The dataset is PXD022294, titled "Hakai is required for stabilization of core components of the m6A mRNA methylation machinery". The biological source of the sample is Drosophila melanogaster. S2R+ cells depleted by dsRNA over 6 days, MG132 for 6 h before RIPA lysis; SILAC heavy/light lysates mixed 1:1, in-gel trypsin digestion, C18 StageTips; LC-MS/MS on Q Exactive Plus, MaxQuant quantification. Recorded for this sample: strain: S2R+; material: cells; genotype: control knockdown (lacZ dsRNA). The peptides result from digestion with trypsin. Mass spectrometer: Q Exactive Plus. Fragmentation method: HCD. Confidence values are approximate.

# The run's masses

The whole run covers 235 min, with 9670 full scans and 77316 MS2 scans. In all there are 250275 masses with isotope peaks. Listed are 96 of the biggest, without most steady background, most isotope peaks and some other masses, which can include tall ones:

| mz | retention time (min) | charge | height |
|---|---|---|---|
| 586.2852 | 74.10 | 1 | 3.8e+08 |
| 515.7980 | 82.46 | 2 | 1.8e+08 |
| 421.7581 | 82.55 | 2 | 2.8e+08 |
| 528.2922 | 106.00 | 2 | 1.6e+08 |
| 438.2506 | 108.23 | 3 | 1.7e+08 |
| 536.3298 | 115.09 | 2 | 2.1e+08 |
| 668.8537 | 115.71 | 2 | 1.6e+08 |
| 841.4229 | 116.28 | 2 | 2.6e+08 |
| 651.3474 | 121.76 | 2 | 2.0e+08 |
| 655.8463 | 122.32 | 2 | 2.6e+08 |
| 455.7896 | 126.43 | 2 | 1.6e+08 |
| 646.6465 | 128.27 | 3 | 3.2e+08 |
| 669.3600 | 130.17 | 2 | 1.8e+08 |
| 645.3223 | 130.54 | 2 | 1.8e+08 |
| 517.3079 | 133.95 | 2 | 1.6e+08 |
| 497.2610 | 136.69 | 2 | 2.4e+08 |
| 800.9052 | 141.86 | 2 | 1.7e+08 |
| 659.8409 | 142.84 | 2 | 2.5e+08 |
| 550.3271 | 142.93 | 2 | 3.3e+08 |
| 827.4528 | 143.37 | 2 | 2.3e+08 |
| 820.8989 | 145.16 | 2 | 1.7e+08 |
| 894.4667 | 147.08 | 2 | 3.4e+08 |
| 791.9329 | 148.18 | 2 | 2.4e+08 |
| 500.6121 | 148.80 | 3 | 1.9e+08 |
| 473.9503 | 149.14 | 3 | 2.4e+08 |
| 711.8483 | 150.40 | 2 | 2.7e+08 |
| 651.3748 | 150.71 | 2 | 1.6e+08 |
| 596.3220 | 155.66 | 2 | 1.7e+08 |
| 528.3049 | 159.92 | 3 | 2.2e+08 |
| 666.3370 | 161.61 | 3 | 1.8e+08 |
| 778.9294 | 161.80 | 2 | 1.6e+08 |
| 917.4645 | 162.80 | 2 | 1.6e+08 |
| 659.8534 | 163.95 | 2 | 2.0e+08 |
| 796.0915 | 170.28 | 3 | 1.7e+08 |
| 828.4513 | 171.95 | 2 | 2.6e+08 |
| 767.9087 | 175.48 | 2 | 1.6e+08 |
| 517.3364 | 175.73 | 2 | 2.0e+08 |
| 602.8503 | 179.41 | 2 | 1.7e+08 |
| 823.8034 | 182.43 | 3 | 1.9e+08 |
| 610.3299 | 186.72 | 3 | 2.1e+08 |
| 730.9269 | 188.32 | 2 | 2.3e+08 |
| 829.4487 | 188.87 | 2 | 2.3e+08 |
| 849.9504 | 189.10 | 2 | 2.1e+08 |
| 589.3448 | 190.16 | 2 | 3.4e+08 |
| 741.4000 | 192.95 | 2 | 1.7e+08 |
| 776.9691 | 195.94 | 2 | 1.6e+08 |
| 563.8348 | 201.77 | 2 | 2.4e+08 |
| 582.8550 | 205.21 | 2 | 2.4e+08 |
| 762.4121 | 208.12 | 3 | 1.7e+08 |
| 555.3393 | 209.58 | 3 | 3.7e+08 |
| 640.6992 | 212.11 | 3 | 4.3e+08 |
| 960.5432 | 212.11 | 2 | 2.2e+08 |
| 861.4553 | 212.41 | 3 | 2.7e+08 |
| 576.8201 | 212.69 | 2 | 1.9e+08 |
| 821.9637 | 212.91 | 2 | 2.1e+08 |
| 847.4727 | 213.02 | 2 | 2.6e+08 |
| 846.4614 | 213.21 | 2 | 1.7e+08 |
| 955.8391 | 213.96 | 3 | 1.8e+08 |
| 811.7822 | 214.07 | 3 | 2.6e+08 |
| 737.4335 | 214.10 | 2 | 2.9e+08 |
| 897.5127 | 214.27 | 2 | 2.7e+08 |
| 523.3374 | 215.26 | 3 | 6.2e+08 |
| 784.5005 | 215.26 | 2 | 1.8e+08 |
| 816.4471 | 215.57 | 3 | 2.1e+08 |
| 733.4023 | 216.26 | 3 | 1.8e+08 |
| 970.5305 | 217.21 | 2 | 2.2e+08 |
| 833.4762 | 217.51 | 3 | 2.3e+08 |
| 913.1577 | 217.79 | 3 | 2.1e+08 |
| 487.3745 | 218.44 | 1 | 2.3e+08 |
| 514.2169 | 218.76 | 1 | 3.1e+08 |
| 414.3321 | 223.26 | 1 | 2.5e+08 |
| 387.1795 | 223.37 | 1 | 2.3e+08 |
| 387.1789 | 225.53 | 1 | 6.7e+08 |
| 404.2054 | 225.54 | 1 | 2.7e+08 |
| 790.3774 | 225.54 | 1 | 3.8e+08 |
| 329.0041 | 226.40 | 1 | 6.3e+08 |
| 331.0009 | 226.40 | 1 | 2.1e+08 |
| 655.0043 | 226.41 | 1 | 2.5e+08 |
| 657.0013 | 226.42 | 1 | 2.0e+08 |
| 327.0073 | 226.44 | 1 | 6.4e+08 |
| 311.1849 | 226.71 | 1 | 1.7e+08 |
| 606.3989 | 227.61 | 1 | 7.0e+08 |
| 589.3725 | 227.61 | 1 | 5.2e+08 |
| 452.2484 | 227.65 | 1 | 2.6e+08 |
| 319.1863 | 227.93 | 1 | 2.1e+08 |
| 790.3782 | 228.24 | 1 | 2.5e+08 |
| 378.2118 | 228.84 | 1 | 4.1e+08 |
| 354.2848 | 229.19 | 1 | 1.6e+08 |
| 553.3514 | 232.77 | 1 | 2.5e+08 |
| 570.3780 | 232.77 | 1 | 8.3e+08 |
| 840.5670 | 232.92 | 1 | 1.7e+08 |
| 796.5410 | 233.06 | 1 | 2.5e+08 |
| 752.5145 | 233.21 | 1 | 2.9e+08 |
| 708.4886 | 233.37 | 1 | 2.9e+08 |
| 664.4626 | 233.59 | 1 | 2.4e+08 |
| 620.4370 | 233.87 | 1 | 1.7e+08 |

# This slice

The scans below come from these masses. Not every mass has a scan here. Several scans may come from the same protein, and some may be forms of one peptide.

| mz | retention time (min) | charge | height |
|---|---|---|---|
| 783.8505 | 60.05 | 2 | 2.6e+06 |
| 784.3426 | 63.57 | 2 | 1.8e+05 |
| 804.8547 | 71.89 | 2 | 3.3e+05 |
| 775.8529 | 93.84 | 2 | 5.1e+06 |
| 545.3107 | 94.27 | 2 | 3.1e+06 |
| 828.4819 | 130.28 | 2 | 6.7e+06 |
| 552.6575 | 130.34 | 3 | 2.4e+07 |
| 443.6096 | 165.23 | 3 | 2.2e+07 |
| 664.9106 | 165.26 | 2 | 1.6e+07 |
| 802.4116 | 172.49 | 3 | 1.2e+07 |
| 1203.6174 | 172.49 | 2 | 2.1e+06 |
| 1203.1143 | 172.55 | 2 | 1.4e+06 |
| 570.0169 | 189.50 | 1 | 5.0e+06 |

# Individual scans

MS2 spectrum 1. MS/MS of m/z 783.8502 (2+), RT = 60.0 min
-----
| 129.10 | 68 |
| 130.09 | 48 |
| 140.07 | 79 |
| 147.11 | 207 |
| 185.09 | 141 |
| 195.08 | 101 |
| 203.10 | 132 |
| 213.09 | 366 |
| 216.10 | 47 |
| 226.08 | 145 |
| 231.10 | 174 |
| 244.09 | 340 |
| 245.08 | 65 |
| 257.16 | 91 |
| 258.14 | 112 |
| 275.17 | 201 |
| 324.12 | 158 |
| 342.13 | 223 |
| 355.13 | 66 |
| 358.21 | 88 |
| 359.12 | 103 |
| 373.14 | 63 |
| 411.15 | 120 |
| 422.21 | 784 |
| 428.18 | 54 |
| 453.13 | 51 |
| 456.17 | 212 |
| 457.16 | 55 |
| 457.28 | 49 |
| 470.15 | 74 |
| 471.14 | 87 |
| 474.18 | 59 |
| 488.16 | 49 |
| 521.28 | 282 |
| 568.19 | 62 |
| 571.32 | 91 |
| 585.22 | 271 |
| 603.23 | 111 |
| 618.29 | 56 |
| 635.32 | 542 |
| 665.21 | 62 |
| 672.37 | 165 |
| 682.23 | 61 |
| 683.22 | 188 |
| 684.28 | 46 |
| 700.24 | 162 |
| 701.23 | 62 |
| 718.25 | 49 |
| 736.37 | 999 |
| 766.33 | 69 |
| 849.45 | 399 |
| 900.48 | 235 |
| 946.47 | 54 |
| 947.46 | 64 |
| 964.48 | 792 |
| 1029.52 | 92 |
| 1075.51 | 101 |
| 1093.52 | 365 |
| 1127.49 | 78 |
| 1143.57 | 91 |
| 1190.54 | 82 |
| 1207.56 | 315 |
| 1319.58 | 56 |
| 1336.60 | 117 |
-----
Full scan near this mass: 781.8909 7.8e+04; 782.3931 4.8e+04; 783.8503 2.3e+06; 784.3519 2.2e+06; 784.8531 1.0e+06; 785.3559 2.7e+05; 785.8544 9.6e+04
Peptide call: ETENEDLTNVM(+15.99)QK
P(correct): 0.99
From: GH01576p (msk, Q86NK4)
Assigned peaks: 129.10 (y1-H2O), 130.09 (y1-NH3), 147.11 (y1), 203.10 (a2), 213.09 (b2-H2O), 216.10 (int(TN)), 226.08 (int(EN-H2O)), 231.10 (b2), 244.09 (int(EN)), 245.08 (int(ED)), 257.16 (y2-H2O), 258.14 (y2-NH3), 275.17 (y2), 342.13 (b3-H2O), 355.13 (int(ENE-H2O)), 358.21 (y3-CH4SO), 359.12 (int(NED)), 373.14 (int(ENE)), 422.21 (y3), 456.17 (b4-H2O), 457.16 (b4-NH3), 457.28 (y4-CH4SO), 474.18 (b4), 488.16 (int(ENED)), 521.28 (y4), 571.32 (y5-CH4SO), 585.22 (b5-H2O), 603.23 (b5), 618.29 (y5-NH3), 635.32 (y5), 672.37 (y6-CH4SO), 700.24 (b6-H2O), 701.23 (b6-NH3), 718.25 (b6), 736.37 (y6), 849.45 (y7), 900.48 (y8-CH4SO), 946.47 (y8-H2O), 947.46 (y8-NH3), 964.48 (y8), 1029.52 (y9-CH4SO), 1075.51 (y9-H2O), 1093.52 (y9), 1127.49 (b10-H2O), 1143.57 (y10-CH4SO), 1190.54 (y10-NH3), 1207.56 (y10), 1319.58 (y11-NH3), 1336.60 (y11)

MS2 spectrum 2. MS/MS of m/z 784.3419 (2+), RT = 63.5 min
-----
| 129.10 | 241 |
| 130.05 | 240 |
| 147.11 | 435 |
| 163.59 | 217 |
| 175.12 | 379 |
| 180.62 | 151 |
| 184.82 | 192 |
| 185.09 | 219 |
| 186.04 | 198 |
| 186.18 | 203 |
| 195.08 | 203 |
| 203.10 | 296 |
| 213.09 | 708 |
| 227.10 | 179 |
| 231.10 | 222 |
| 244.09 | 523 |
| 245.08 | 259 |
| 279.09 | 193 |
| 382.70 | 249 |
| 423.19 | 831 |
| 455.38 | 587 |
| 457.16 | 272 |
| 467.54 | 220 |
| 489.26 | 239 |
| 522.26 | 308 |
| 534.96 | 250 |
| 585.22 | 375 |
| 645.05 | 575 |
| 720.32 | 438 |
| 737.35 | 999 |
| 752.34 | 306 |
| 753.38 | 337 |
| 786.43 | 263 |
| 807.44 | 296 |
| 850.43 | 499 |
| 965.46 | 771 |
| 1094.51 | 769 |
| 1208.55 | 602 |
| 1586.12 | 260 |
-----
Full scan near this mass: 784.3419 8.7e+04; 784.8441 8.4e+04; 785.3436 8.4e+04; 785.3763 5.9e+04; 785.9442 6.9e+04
Against scan 1, the neutral mass is about 0.98 Da heavier. The peaks in common include scan 1's b2 and y1. Moved by the same mass: scan 1's y3 to 423.19, y4 to 522.26, y6 to 737.35, y7 to 850.43, y8 to 965.46.
Peptide call: ETENEDLTNVM(+15.99)Q(+0.98)K
P(correct): 0.99
From: GH01576p (msk, Q86NK4)
Assigned peaks: 129.10 (y1-H2O), 147.11 (y1), 203.10 (a2), 213.09 (b2-H2O), 231.10 (b2), 244.09 (int(EN)), 245.08 (int(ED)), 423.19 (y3), 457.16 (b4-NH3), 522.26 (y4), 585.22 (b5-H2O), 720.32 (y6-NH3), 737.35 (y6), 752.34 (p-CH4SO^2+), 786.43 (y7-CH4SO), 850.43 (y7), 965.46 (y8), 1094.51 (y9), 1208.55 (y10)

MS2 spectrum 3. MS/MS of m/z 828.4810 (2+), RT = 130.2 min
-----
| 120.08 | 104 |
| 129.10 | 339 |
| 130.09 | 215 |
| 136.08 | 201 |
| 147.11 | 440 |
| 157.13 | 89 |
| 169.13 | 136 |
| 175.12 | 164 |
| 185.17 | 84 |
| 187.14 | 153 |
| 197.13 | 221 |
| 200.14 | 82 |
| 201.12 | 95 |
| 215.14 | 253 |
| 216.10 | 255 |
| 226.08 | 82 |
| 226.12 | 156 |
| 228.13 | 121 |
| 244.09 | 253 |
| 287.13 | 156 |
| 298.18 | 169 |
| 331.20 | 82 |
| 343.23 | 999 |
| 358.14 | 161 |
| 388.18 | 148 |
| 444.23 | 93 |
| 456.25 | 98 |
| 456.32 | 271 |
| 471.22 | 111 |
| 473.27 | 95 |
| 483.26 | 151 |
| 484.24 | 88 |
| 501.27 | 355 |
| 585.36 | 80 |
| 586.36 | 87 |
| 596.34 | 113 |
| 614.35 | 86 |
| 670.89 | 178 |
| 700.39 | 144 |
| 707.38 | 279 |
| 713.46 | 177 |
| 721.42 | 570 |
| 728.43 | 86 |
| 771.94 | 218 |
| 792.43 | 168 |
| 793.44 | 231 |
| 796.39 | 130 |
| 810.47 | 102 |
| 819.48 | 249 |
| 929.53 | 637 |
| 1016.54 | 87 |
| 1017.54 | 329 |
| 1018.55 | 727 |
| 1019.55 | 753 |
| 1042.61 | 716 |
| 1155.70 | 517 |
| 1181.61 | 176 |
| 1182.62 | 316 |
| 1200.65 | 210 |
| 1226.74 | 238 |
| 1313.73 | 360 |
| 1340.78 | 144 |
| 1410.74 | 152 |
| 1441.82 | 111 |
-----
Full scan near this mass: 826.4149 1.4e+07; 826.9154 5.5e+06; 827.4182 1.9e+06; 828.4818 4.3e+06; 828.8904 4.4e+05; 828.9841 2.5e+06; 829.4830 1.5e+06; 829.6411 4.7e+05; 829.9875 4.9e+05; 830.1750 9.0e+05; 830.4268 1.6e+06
Peptide call: LTTNALLTDKELPVK
P(correct): 0.99
From: GH01576p (msk, Q86NK4)
Assigned peaks: 129.10 (y1-H2O), 130.09 (y1-NH3), 147.11 (y1), 187.14 (a2), 197.13 (b2-H2O), 215.14 (b2), 216.10 (int(TN)), 287.13 (int(TNA)), 298.18 (b3-H2O), 343.23 (y3), 388.18 (int(TTNA)), 456.32 (y4), 473.27 (a5), 483.26 (b5-H2O), 484.24 (b5-NH3), 501.27 (b5), 585.36 (y5), 586.36 (a6), 596.34 (b6-H2O), 614.35 (b6), 670.89 (y12^2+), 713.46 (y6), 721.42 (y13^2+), 771.94 (y14^2+), 810.47 (b8-H2O), 819.48 (p-H2O^2+), 929.53 (y8), 1042.61 (y9), 1155.70 (y10), 1200.65 (b11), 1226.74 (y11), 1313.73 (b12), 1340.78 (y12), 1441.82 (y13)

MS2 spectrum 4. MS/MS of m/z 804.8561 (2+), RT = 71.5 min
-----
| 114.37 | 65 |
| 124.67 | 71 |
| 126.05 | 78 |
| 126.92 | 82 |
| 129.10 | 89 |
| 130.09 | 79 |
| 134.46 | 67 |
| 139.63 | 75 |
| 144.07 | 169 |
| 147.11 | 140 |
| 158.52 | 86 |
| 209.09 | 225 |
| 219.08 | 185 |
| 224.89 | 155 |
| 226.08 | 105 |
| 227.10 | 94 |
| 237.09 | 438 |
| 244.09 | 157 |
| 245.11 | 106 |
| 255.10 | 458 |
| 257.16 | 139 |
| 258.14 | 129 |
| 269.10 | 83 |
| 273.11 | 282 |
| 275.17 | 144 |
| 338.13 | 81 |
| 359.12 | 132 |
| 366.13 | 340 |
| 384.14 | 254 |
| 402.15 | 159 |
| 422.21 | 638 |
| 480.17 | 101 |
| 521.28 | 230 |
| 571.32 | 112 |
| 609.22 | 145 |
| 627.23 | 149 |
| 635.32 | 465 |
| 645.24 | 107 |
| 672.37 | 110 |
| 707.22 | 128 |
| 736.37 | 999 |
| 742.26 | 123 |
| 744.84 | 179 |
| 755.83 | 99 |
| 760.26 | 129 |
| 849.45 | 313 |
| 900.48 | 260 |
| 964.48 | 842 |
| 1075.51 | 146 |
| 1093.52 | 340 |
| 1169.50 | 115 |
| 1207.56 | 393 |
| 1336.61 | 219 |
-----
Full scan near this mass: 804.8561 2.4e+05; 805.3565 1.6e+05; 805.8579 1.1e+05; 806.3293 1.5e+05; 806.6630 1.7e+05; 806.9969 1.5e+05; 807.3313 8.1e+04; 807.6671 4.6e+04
Relative to scan 1, this peptide measures about 42.01 Da heavier. Recurring here: scan 1's y4, y5, y6, y7, y8, y9, y10 and y11. Moved by the same mass: scan 1's b2 to 273.11, b5 to 645.24, b6 to 760.26.
Peptide call: (+42.01)-ETENEDLTNVM(+15.99)QK
P(correct): 0.90
From: GH01576p (msk, Q86NK4)
Assigned peaks: 129.10 (y1-H2O), 130.09 (y1-NH3), 144.07 (a1), 147.11 (y1), 226.08 (int(EN-H2O)), 244.09 (int(EN)), 245.11 (a2), 255.10 (b2-H2O), 257.16 (y2-H2O), 258.14 (y2-NH3), 273.11 (b2), 275.17 (y2), 359.12 (int(NED)), 384.14 (b3-H2O), 402.15 (b3), 422.21 (y3), 521.28 (y4), 571.32 (y5-CH4SO), 627.23 (b5-H2O), 635.32 (y5), 645.24 (b5), 672.37 (y6-CH4SO), 736.37 (y6), 742.26 (b6-H2O), 760.26 (b6), 849.45 (y7), 900.48 (y8-CH4SO), 964.48 (y8), 1075.51 (y9-H2O), 1093.52 (y9), 1169.50 (b10-H2O), 1207.56 (y10), 1336.61 (y11)

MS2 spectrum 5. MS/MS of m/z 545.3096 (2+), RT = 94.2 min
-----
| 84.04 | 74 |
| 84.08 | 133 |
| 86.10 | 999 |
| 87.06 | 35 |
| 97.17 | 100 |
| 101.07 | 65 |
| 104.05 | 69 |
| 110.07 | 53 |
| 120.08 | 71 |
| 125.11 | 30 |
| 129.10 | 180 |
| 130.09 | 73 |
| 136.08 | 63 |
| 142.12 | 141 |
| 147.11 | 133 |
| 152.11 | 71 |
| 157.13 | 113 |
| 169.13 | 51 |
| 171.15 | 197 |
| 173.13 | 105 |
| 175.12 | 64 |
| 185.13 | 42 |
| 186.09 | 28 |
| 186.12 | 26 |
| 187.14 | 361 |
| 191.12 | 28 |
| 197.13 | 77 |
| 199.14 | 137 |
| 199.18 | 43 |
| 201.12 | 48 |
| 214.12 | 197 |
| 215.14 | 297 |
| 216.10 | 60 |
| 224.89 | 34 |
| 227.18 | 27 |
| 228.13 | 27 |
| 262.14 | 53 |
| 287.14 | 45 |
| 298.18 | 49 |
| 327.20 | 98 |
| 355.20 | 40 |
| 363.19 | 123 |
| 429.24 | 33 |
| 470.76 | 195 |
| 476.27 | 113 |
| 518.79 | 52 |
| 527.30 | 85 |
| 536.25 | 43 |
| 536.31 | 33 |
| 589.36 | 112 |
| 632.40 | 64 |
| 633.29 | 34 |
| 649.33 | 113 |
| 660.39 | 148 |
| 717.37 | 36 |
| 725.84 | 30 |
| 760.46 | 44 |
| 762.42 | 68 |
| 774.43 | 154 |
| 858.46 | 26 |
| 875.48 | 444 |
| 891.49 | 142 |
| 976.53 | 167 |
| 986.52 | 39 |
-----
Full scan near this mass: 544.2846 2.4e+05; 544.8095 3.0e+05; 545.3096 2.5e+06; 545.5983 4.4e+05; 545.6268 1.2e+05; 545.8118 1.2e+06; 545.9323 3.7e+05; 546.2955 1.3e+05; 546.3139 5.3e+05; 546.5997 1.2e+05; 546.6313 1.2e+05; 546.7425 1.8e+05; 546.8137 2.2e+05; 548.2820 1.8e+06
Compared with scan 3, this peptide measures about 566.34 Da lighter. Recurring here: that scan's b2 and y1. Shifted by that mass: that scan's y8 to 363.19 (y3 here), y9 to 476.27 (y4 here), y10 to 589.36 (y5 here), y11 to 660.39 (y6 here), y12 to 774.43 (y7 here).
Peptide call: LTTNALLTDK
P(correct): 0.99
From: GH01576p (msk, Q86NK4)
Assigned peaks: 84.08 (imm(K-NH3)), 86.10 (imm(L/I)), 87.06 (imm(N)), 129.10 (y1-H2O), 130.09 (y1-NH3), 147.11 (y1), 157.13 (int(AL-CO)), 185.13 (int(AL)), 186.09 (int(NA)), 187.14 (a2), 197.13 (b2-H2O), 199.18 (int(LL-CO)), 215.14 (b2), 216.10 (int(TN)), 227.18 (int(LL)), 262.14 (y2), 287.14 (int(TNA)), 298.18 (b3-H2O), 363.19 (y3), 429.24 (y8-H2O^2+), 476.27 (y4), 536.31 (p-H2O^2+), 589.36 (y5), 660.39 (y6), 774.43 (y7), 858.46 (y8-NH3), 875.48 (y8), 976.53 (y9)

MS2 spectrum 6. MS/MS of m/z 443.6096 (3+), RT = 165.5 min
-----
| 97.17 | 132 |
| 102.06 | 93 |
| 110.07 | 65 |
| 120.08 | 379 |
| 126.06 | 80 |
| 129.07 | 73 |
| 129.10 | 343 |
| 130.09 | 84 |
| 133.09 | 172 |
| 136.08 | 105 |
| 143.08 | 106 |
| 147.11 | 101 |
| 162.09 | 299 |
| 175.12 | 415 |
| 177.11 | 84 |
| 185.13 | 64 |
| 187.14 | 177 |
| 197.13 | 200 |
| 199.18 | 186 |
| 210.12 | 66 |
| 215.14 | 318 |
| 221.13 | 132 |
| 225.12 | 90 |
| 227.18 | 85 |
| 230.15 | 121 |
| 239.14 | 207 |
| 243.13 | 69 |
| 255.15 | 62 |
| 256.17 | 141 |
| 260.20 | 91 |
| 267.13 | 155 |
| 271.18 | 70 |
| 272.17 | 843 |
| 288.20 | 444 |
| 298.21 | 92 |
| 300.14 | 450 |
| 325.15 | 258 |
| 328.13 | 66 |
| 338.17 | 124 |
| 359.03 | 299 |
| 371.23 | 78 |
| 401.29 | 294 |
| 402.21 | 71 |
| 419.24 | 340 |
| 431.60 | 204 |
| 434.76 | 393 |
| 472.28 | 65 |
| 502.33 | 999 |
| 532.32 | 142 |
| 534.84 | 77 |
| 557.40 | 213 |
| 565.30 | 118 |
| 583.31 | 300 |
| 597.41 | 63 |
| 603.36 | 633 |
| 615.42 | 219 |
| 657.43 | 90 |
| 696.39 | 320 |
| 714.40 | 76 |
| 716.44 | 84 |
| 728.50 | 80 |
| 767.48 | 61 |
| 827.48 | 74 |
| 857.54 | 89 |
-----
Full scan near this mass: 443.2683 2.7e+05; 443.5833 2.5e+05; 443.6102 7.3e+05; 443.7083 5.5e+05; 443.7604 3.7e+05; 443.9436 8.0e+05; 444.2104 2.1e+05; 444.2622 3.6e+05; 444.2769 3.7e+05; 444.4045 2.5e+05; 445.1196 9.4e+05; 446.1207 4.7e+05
Peptide call: EITKELLTIIR
P(correct): 0.99
From: GH01576p (msk, Q86NK4)
Assigned peaks: 102.06 (a1), 175.12 (y1), 215.14 (a2), 225.12 (b2-H2O), 243.13 (b2), 271.18 (y2-NH3), 288.20 (y2), 371.23 (int(KEL)), 401.29 (y3), 472.28 (b4), 502.33 (y4), 534.84 (y9-H2O^2+), 583.31 (b5-H2O), 597.41 (y5-H2O), 615.42 (y5), 696.39 (b6-H2O), 714.40 (b6), 728.50 (y6), 827.48 (b7), 857.54 (y7)

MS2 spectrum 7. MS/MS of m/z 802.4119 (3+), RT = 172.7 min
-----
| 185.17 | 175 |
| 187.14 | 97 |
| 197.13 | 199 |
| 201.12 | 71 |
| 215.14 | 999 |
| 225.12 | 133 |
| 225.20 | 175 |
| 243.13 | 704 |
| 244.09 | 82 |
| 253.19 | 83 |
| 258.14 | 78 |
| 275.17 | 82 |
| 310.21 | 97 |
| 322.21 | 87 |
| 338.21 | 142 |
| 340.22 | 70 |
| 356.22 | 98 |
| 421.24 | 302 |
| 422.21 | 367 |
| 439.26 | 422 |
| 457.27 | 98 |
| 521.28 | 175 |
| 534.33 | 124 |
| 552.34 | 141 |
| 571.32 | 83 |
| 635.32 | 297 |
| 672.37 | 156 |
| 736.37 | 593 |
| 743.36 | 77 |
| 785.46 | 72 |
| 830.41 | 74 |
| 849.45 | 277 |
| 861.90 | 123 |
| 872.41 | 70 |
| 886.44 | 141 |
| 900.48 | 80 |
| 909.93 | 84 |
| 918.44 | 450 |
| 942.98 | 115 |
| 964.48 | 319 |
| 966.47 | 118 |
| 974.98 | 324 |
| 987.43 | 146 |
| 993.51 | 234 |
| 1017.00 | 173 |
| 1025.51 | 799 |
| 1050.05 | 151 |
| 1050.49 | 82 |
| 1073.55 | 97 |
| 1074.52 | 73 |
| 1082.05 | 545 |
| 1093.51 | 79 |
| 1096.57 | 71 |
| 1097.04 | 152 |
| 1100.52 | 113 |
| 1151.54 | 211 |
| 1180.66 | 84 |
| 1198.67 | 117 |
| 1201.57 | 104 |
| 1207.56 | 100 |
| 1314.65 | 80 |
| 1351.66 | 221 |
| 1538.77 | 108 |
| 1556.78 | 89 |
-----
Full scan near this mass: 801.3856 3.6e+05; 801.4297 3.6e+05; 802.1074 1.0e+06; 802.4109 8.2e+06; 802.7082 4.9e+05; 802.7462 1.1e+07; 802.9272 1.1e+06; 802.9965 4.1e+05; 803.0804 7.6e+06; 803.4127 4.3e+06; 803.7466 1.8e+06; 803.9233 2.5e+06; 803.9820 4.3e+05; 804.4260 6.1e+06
Relative to scan 1, the neutral mass is about 838.53 Da heavier. The peaks in common include that scan's y3, y4, y5, y6, y7, y8, y9 and y10. Shifted by that mass: that scan's b6 to 1556.78 (b13 here).
Peptide call: ELLTIIRETENEDLTNVM(+15.99)QK
P(correct): 0.99
From: GH01576p (msk, Q86NK4)
Assigned peaks: 215.14 (a2), 225.12 (b2-H2O), 243.13 (b2), 244.09 (int(EN)), 258.14 (y2-NH3), 275.17 (y2), 338.21 (b3-H2O), 356.22 (b3), 422.21 (y3), 439.26 (b4-H2O), 457.27 (b4), 521.28 (y4), 552.34 (b5-H2O), 571.32 (y5-CH4SO), 635.32 (y5), 672.37 (y6-CH4SO), 736.37 (y6), 849.45 (y7), 861.90 (y14^2+), 886.44 (y15-CH4SO^2+), 900.48 (y8-CH4SO), 909.93 (y15-NH3^2+), 918.44 (y15^2+), 942.98 (b16^2+), 964.48 (y8), 966.47 (y16-NH3^2+), 974.98 (y16^2+), 993.51 (y17-CH4SO^2+), 1017.00 (y17-NH3^2+), 1025.51 (y17^2+), 1050.05 (y18-CH4SO^2+), 1073.55 (y18-NH3^2+), 1082.05 (y18^2+), 1093.51 (y9), 1180.66 (b10-H2O), 1198.67 (b10), 1207.56 (y10), 1538.77 (b13-H2O), 1556.78 (b13)

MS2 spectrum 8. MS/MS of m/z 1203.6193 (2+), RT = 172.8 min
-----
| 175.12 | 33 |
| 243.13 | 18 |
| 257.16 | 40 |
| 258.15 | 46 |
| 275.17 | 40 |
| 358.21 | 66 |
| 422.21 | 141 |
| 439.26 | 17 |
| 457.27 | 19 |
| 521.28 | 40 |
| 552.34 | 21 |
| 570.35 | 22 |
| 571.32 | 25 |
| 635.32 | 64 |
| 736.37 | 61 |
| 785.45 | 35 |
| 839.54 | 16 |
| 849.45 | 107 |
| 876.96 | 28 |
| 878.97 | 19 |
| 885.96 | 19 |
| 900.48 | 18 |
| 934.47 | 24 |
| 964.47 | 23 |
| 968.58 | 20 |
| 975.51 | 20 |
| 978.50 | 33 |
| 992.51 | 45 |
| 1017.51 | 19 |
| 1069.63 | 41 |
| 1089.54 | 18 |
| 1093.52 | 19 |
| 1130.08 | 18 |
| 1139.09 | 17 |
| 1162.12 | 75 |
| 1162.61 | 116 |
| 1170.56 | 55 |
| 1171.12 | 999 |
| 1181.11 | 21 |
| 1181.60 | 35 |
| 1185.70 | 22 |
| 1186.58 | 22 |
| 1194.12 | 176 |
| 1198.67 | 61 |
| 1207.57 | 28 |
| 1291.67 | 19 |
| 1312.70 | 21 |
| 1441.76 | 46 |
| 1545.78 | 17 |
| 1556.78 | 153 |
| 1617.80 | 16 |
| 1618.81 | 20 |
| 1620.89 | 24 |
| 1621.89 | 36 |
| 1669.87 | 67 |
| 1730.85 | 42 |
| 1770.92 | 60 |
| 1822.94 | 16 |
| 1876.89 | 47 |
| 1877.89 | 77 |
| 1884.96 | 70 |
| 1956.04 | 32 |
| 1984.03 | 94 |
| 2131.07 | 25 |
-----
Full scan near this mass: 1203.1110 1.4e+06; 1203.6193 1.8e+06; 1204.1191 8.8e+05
Peptide call: ELLTIIRETENEDLTNVM(+15.99)QK isolated at M+1
P(correct): 0.99
From: GH01576p (msk, Q86NK4)
Assigned peaks: 243.13 (b2), 257.16 (y2-H2O), 258.15 (y2-NH3), 275.17 (y2), 358.21 (y3-CH4SO), 422.21 (y3), 439.26 (b4-H2O), 457.27 (b4), 521.28 (y4), 552.34 (b5-H2O), 570.35 (b5), 571.32 (y5-CH4SO), 635.32 (y5), 736.37 (y6), 785.45 (y7-CH4SO), 839.54 (b7), 849.45 (y7), 876.96 (b15-H2O^2+), 885.96 (b15^2+), 900.48 (y8-CH4SO), 934.47 (b16-NH3^2+), 964.47 (y8), 968.58 (b8), 992.51 (b17^2+), 1069.63 (b9), 1093.52 (y9), 1130.08 (b19^2+), 1171.12 (p-CH4SO^2+), 1194.12 (p-H2O^2+), 1198.67 (b10), 1207.57 (y10), 1312.70 (b11), 1441.76 (b12), 1556.78 (b13), 1669.87 (b14), 1770.92 (b15), 1884.96 (b16), 1956.04 (a17), 1984.03 (b17), 2131.07 (b18)

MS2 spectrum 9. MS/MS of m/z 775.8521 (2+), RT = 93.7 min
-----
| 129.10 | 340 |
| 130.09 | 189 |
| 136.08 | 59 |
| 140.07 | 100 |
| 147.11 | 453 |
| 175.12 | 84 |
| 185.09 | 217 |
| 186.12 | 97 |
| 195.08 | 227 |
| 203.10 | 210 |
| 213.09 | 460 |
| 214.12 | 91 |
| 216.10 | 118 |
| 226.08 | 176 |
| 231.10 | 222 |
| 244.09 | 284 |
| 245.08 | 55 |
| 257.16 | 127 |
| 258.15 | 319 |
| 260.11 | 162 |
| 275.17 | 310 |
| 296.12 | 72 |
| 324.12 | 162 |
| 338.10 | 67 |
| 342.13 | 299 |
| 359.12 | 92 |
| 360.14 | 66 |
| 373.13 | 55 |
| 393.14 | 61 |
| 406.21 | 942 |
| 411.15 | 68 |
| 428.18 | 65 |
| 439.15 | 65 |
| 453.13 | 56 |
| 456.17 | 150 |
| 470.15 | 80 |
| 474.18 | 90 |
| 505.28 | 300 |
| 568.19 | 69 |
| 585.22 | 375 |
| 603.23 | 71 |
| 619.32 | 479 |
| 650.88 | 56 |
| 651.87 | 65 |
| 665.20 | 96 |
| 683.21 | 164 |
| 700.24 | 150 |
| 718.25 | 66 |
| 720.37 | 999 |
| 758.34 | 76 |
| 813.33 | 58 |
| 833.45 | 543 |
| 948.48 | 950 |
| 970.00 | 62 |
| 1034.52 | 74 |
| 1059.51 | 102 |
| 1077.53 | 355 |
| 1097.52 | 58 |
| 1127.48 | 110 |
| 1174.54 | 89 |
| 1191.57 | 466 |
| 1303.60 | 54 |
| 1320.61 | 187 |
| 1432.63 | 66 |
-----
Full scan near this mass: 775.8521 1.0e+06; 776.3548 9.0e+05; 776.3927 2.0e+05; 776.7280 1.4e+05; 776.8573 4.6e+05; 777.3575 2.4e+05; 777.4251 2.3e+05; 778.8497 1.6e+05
Against scan 1, the neutral mass is about 16.00 Da lighter. Shared peaks include that scan's b2, b4, b5, b6, y1 and y2. Shifted by that mass: scan 1's y3 to 406.21, y4 to 505.28, y5 to 619.32, y6 to 720.37, y7 to 833.45.
Peptide call: ETENEDLTNVMQK
P(correct): 0.99
From: GH01576p (msk, Q86NK4)
Assigned peaks: 129.10 (y1-H2O), 130.09 (y1-NH3), 147.11 (y1), 186.12 (int(NV-CO)), 203.10 (a2), 213.09 (b2-H2O), 214.12 (int(NV)), 216.10 (int(TN)), 226.08 (int(EN-H2O)), 231.10 (b2), 244.09 (int(EN)), 245.08 (int(ED)), 257.16 (y2-H2O), 258.15 (y2-NH3), 260.11 (int(MQ)), 275.17 (y2), 342.13 (b3-H2O), 359.12 (int(NED)), 360.14 (b3), 373.13 (int(ENE)), 406.21 (y3), 456.17 (b4-H2O), 474.18 (b4), 505.28 (y4), 585.22 (b5-H2O), 603.23 (b5), 619.32 (y5), 700.24 (b6-H2O), 718.25 (b6), 720.37 (y6), 813.33 (b7-H2O), 833.45 (y7), 948.48 (y8), 1059.51 (y9-H2O), 1077.53 (y9), 1127.48 (b10-H2O), 1174.54 (y10-NH3), 1191.57 (y10), 1320.61 (y11)

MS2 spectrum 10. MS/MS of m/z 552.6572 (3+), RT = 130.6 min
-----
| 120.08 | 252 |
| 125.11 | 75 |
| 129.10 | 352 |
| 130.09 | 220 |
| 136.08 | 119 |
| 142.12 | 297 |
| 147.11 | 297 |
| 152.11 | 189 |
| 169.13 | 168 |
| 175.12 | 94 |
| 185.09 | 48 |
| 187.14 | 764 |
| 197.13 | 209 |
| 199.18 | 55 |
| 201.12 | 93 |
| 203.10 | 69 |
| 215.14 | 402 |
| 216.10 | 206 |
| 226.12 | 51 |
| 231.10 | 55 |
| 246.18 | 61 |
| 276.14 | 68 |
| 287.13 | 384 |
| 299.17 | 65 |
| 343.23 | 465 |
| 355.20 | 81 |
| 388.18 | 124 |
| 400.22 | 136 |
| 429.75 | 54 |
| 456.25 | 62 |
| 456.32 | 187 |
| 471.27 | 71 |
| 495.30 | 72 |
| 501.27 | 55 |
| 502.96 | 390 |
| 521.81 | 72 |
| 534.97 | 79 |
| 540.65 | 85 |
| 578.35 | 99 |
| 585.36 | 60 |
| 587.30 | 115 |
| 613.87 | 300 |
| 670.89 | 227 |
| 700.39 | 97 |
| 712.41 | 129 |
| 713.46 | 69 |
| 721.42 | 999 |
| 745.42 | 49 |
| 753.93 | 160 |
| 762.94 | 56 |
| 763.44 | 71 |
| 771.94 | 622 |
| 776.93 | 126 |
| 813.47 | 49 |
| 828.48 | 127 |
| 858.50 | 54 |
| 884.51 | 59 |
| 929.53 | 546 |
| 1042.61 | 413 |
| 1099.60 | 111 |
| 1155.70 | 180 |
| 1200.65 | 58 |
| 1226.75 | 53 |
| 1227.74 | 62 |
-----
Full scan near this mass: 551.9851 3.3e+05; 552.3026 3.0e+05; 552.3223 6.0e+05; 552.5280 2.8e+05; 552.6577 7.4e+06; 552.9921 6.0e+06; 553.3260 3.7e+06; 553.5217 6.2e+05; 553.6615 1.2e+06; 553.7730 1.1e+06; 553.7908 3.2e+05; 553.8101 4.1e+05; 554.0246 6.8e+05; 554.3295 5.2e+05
The same neutral mass as scan 3, in a different charge state and at about the same time. The peaks in common include scan 3's y6, y8, y9, y10, y11, y12^2+, y13^2+ and y14^2+.
Peptide call: LTTNALLTDKELPVK
P(correct): 0.99
From: GH01576p (msk, Q86NK4)
Assigned peaks: 129.10 (y1-H2O), 130.09 (y1-NH3), 147.11 (y1), 185.09 (int(TT-H2O)), 187.14 (a2), 197.13 (b2-H2O), 203.10 (int(TT)), 215.14 (b2), 216.10 (int(TN)), 246.18 (y2), 287.13 (int(TNA)), 299.17 (int(NAL)), 343.23 (y3), 388.18 (int(TTNA)), 400.22 (int(TNAL)), 456.32 (y4), 501.27 (b5), 521.81 (y9^2+), 578.35 (y10^2+), 585.36 (y5), 613.87 (y11^2+), 670.89 (y12^2+), 712.41 (y13-H2O^2+), 713.46 (y6), 721.42 (y13^2+), 762.94 (y14-H2O^2+), 763.44 (y14-H2O^2+ isotope), 771.94 (y14^2+), 828.48 (b8), 929.53 (y8), 1042.61 (y9), 1155.70 (y10), 1200.65 (b11), 1226.75 (y11), 1227.74 (y11 isotope)

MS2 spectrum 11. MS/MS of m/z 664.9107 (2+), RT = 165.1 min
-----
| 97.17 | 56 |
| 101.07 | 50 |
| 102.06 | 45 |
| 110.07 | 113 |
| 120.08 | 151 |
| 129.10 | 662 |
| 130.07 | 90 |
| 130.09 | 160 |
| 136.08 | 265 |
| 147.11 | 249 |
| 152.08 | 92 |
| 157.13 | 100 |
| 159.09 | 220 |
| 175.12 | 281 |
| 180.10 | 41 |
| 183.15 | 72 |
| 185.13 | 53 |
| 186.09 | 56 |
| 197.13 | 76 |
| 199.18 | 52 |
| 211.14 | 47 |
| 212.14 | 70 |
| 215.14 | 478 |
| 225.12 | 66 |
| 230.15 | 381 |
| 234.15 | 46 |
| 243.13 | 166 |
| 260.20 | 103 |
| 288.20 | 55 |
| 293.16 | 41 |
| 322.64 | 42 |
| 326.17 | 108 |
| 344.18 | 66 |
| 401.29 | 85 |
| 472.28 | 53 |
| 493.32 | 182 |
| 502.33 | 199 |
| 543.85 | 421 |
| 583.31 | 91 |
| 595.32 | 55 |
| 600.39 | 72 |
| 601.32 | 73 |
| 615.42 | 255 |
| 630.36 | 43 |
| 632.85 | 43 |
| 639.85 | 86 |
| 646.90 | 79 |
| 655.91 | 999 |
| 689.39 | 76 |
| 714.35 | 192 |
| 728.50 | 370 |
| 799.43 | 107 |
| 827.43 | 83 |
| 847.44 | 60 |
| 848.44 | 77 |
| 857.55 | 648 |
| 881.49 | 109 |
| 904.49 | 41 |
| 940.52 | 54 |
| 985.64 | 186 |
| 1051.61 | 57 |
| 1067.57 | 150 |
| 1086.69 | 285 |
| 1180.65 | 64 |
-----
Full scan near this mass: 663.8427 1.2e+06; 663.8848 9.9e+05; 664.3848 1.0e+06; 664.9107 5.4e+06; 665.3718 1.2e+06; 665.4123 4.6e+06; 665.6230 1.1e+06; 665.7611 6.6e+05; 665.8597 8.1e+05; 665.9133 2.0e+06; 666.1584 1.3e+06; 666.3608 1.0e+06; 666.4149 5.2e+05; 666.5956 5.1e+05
The same neutral mass as scan 6, at another charge and at about the same time. The peaks in common include scan 6's b4, y1, y2, y3, y4, y5, y6 and y7.
Peptide call: EITKELLTIIR
P(correct): 0.99
From: GH01576p (msk, Q86NK4)
Assigned peaks: 102.06 (a1), 175.12 (y1), 212.14 (int(TK-H2O)), 215.14 (a2), 225.12 (b2-H2O), 230.15 (int(TK)), 243.13 (b2), 288.20 (y2), 326.17 (b3-H2O), 344.18 (b3), 401.29 (y3), 472.28 (b4), 493.32 (y8^2+), 502.33 (y4), 543.85 (y9^2+), 583.31 (b5-H2O), 600.39 (y10^2+), 601.32 (b5), 615.42 (y5), 655.91 (p-H2O^2+), 728.50 (y6), 857.55 (y7), 985.64 (y8), 1086.69 (y9)

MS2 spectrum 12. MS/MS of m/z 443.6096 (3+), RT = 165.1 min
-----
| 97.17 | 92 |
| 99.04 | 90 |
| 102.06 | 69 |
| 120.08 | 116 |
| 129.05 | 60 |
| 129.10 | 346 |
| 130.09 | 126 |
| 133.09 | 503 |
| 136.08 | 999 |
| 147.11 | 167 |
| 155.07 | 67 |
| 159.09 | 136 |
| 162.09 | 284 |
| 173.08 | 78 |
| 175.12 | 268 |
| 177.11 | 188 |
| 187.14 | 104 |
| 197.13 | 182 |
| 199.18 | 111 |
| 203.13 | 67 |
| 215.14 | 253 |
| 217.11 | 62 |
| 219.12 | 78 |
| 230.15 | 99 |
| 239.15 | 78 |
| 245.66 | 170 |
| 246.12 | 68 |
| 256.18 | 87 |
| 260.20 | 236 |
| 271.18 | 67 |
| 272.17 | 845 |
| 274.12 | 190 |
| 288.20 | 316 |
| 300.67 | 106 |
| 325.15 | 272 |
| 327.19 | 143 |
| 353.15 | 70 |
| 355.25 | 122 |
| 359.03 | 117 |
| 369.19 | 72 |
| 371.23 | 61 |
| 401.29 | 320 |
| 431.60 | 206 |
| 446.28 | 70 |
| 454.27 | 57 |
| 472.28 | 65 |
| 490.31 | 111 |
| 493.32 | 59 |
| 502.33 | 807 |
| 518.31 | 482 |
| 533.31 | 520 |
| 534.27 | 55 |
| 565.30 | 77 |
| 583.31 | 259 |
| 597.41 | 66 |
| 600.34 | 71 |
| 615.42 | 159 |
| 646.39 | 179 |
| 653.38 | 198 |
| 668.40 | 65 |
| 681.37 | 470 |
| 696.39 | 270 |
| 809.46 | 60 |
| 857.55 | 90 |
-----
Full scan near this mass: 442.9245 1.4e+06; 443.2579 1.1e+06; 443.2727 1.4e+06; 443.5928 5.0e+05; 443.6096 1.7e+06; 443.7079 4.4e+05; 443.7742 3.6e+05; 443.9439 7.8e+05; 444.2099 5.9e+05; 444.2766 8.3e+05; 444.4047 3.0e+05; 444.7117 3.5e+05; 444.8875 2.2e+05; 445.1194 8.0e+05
The same precursor as scan 6 and at about the same time. Recurring here: that scan's b4, y1, y2, y3, y4, y5 and y7.
Peptide call: EITKELLTIIR
P(correct): 0.99
From: GH01576p (msk, Q86NK4)
Assigned peaks: 102.06 (a1), 175.12 (y1), 215.14 (a2), 271.18 (y2-NH3), 288.20 (y2), 371.23 (int(KEL)), 401.29 (y3), 454.27 (b4-H2O), 472.28 (b4), 493.32 (y8^2+), 502.33 (y4), 583.31 (b5-H2O), 597.41 (y5-H2O), 615.42 (y5), 696.39 (b6-H2O), 857.55 (y7)

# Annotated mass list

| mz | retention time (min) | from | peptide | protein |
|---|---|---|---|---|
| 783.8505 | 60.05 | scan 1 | ETENEDLTNVM(+15.99)QK | msk |
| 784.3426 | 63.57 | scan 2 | ETENEDLTNVM(+15.99)Q(+0.98)K | msk |
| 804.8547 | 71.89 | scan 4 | (+42.01)-ETENEDLTNVM(+15.99)QK | msk |
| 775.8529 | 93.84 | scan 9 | ETENEDLTNVMQK | msk |
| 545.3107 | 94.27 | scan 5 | LTTNALLTDK | msk |
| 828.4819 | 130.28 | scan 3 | LTTNALLTDKELPVK | msk |
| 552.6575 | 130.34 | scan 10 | LTTNALLTDKELPVK | msk |
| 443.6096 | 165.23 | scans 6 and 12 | EITKELLTIIR | msk |
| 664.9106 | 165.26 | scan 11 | EITKELLTIIR | msk |
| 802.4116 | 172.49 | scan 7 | ELLTIIRETENEDLTNVM(+15.99)QK | msk |
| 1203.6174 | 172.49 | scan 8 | ELLTIIRETENEDLTNVM(+15.99)QK isolated at M+1 | msk |
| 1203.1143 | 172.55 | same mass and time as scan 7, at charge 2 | ELLTIIRETENEDLTNVM(+15.99)QK | msk |
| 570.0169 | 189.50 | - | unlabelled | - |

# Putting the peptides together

- Scans 1, 2, 3, 4, 5, 6, 7, 8, 9, 10, 11 and 12: 5 peptides of GH01576p (msk, Q86NK4). These scans cover residues 502-516 and 543-566 of its 1049 residues.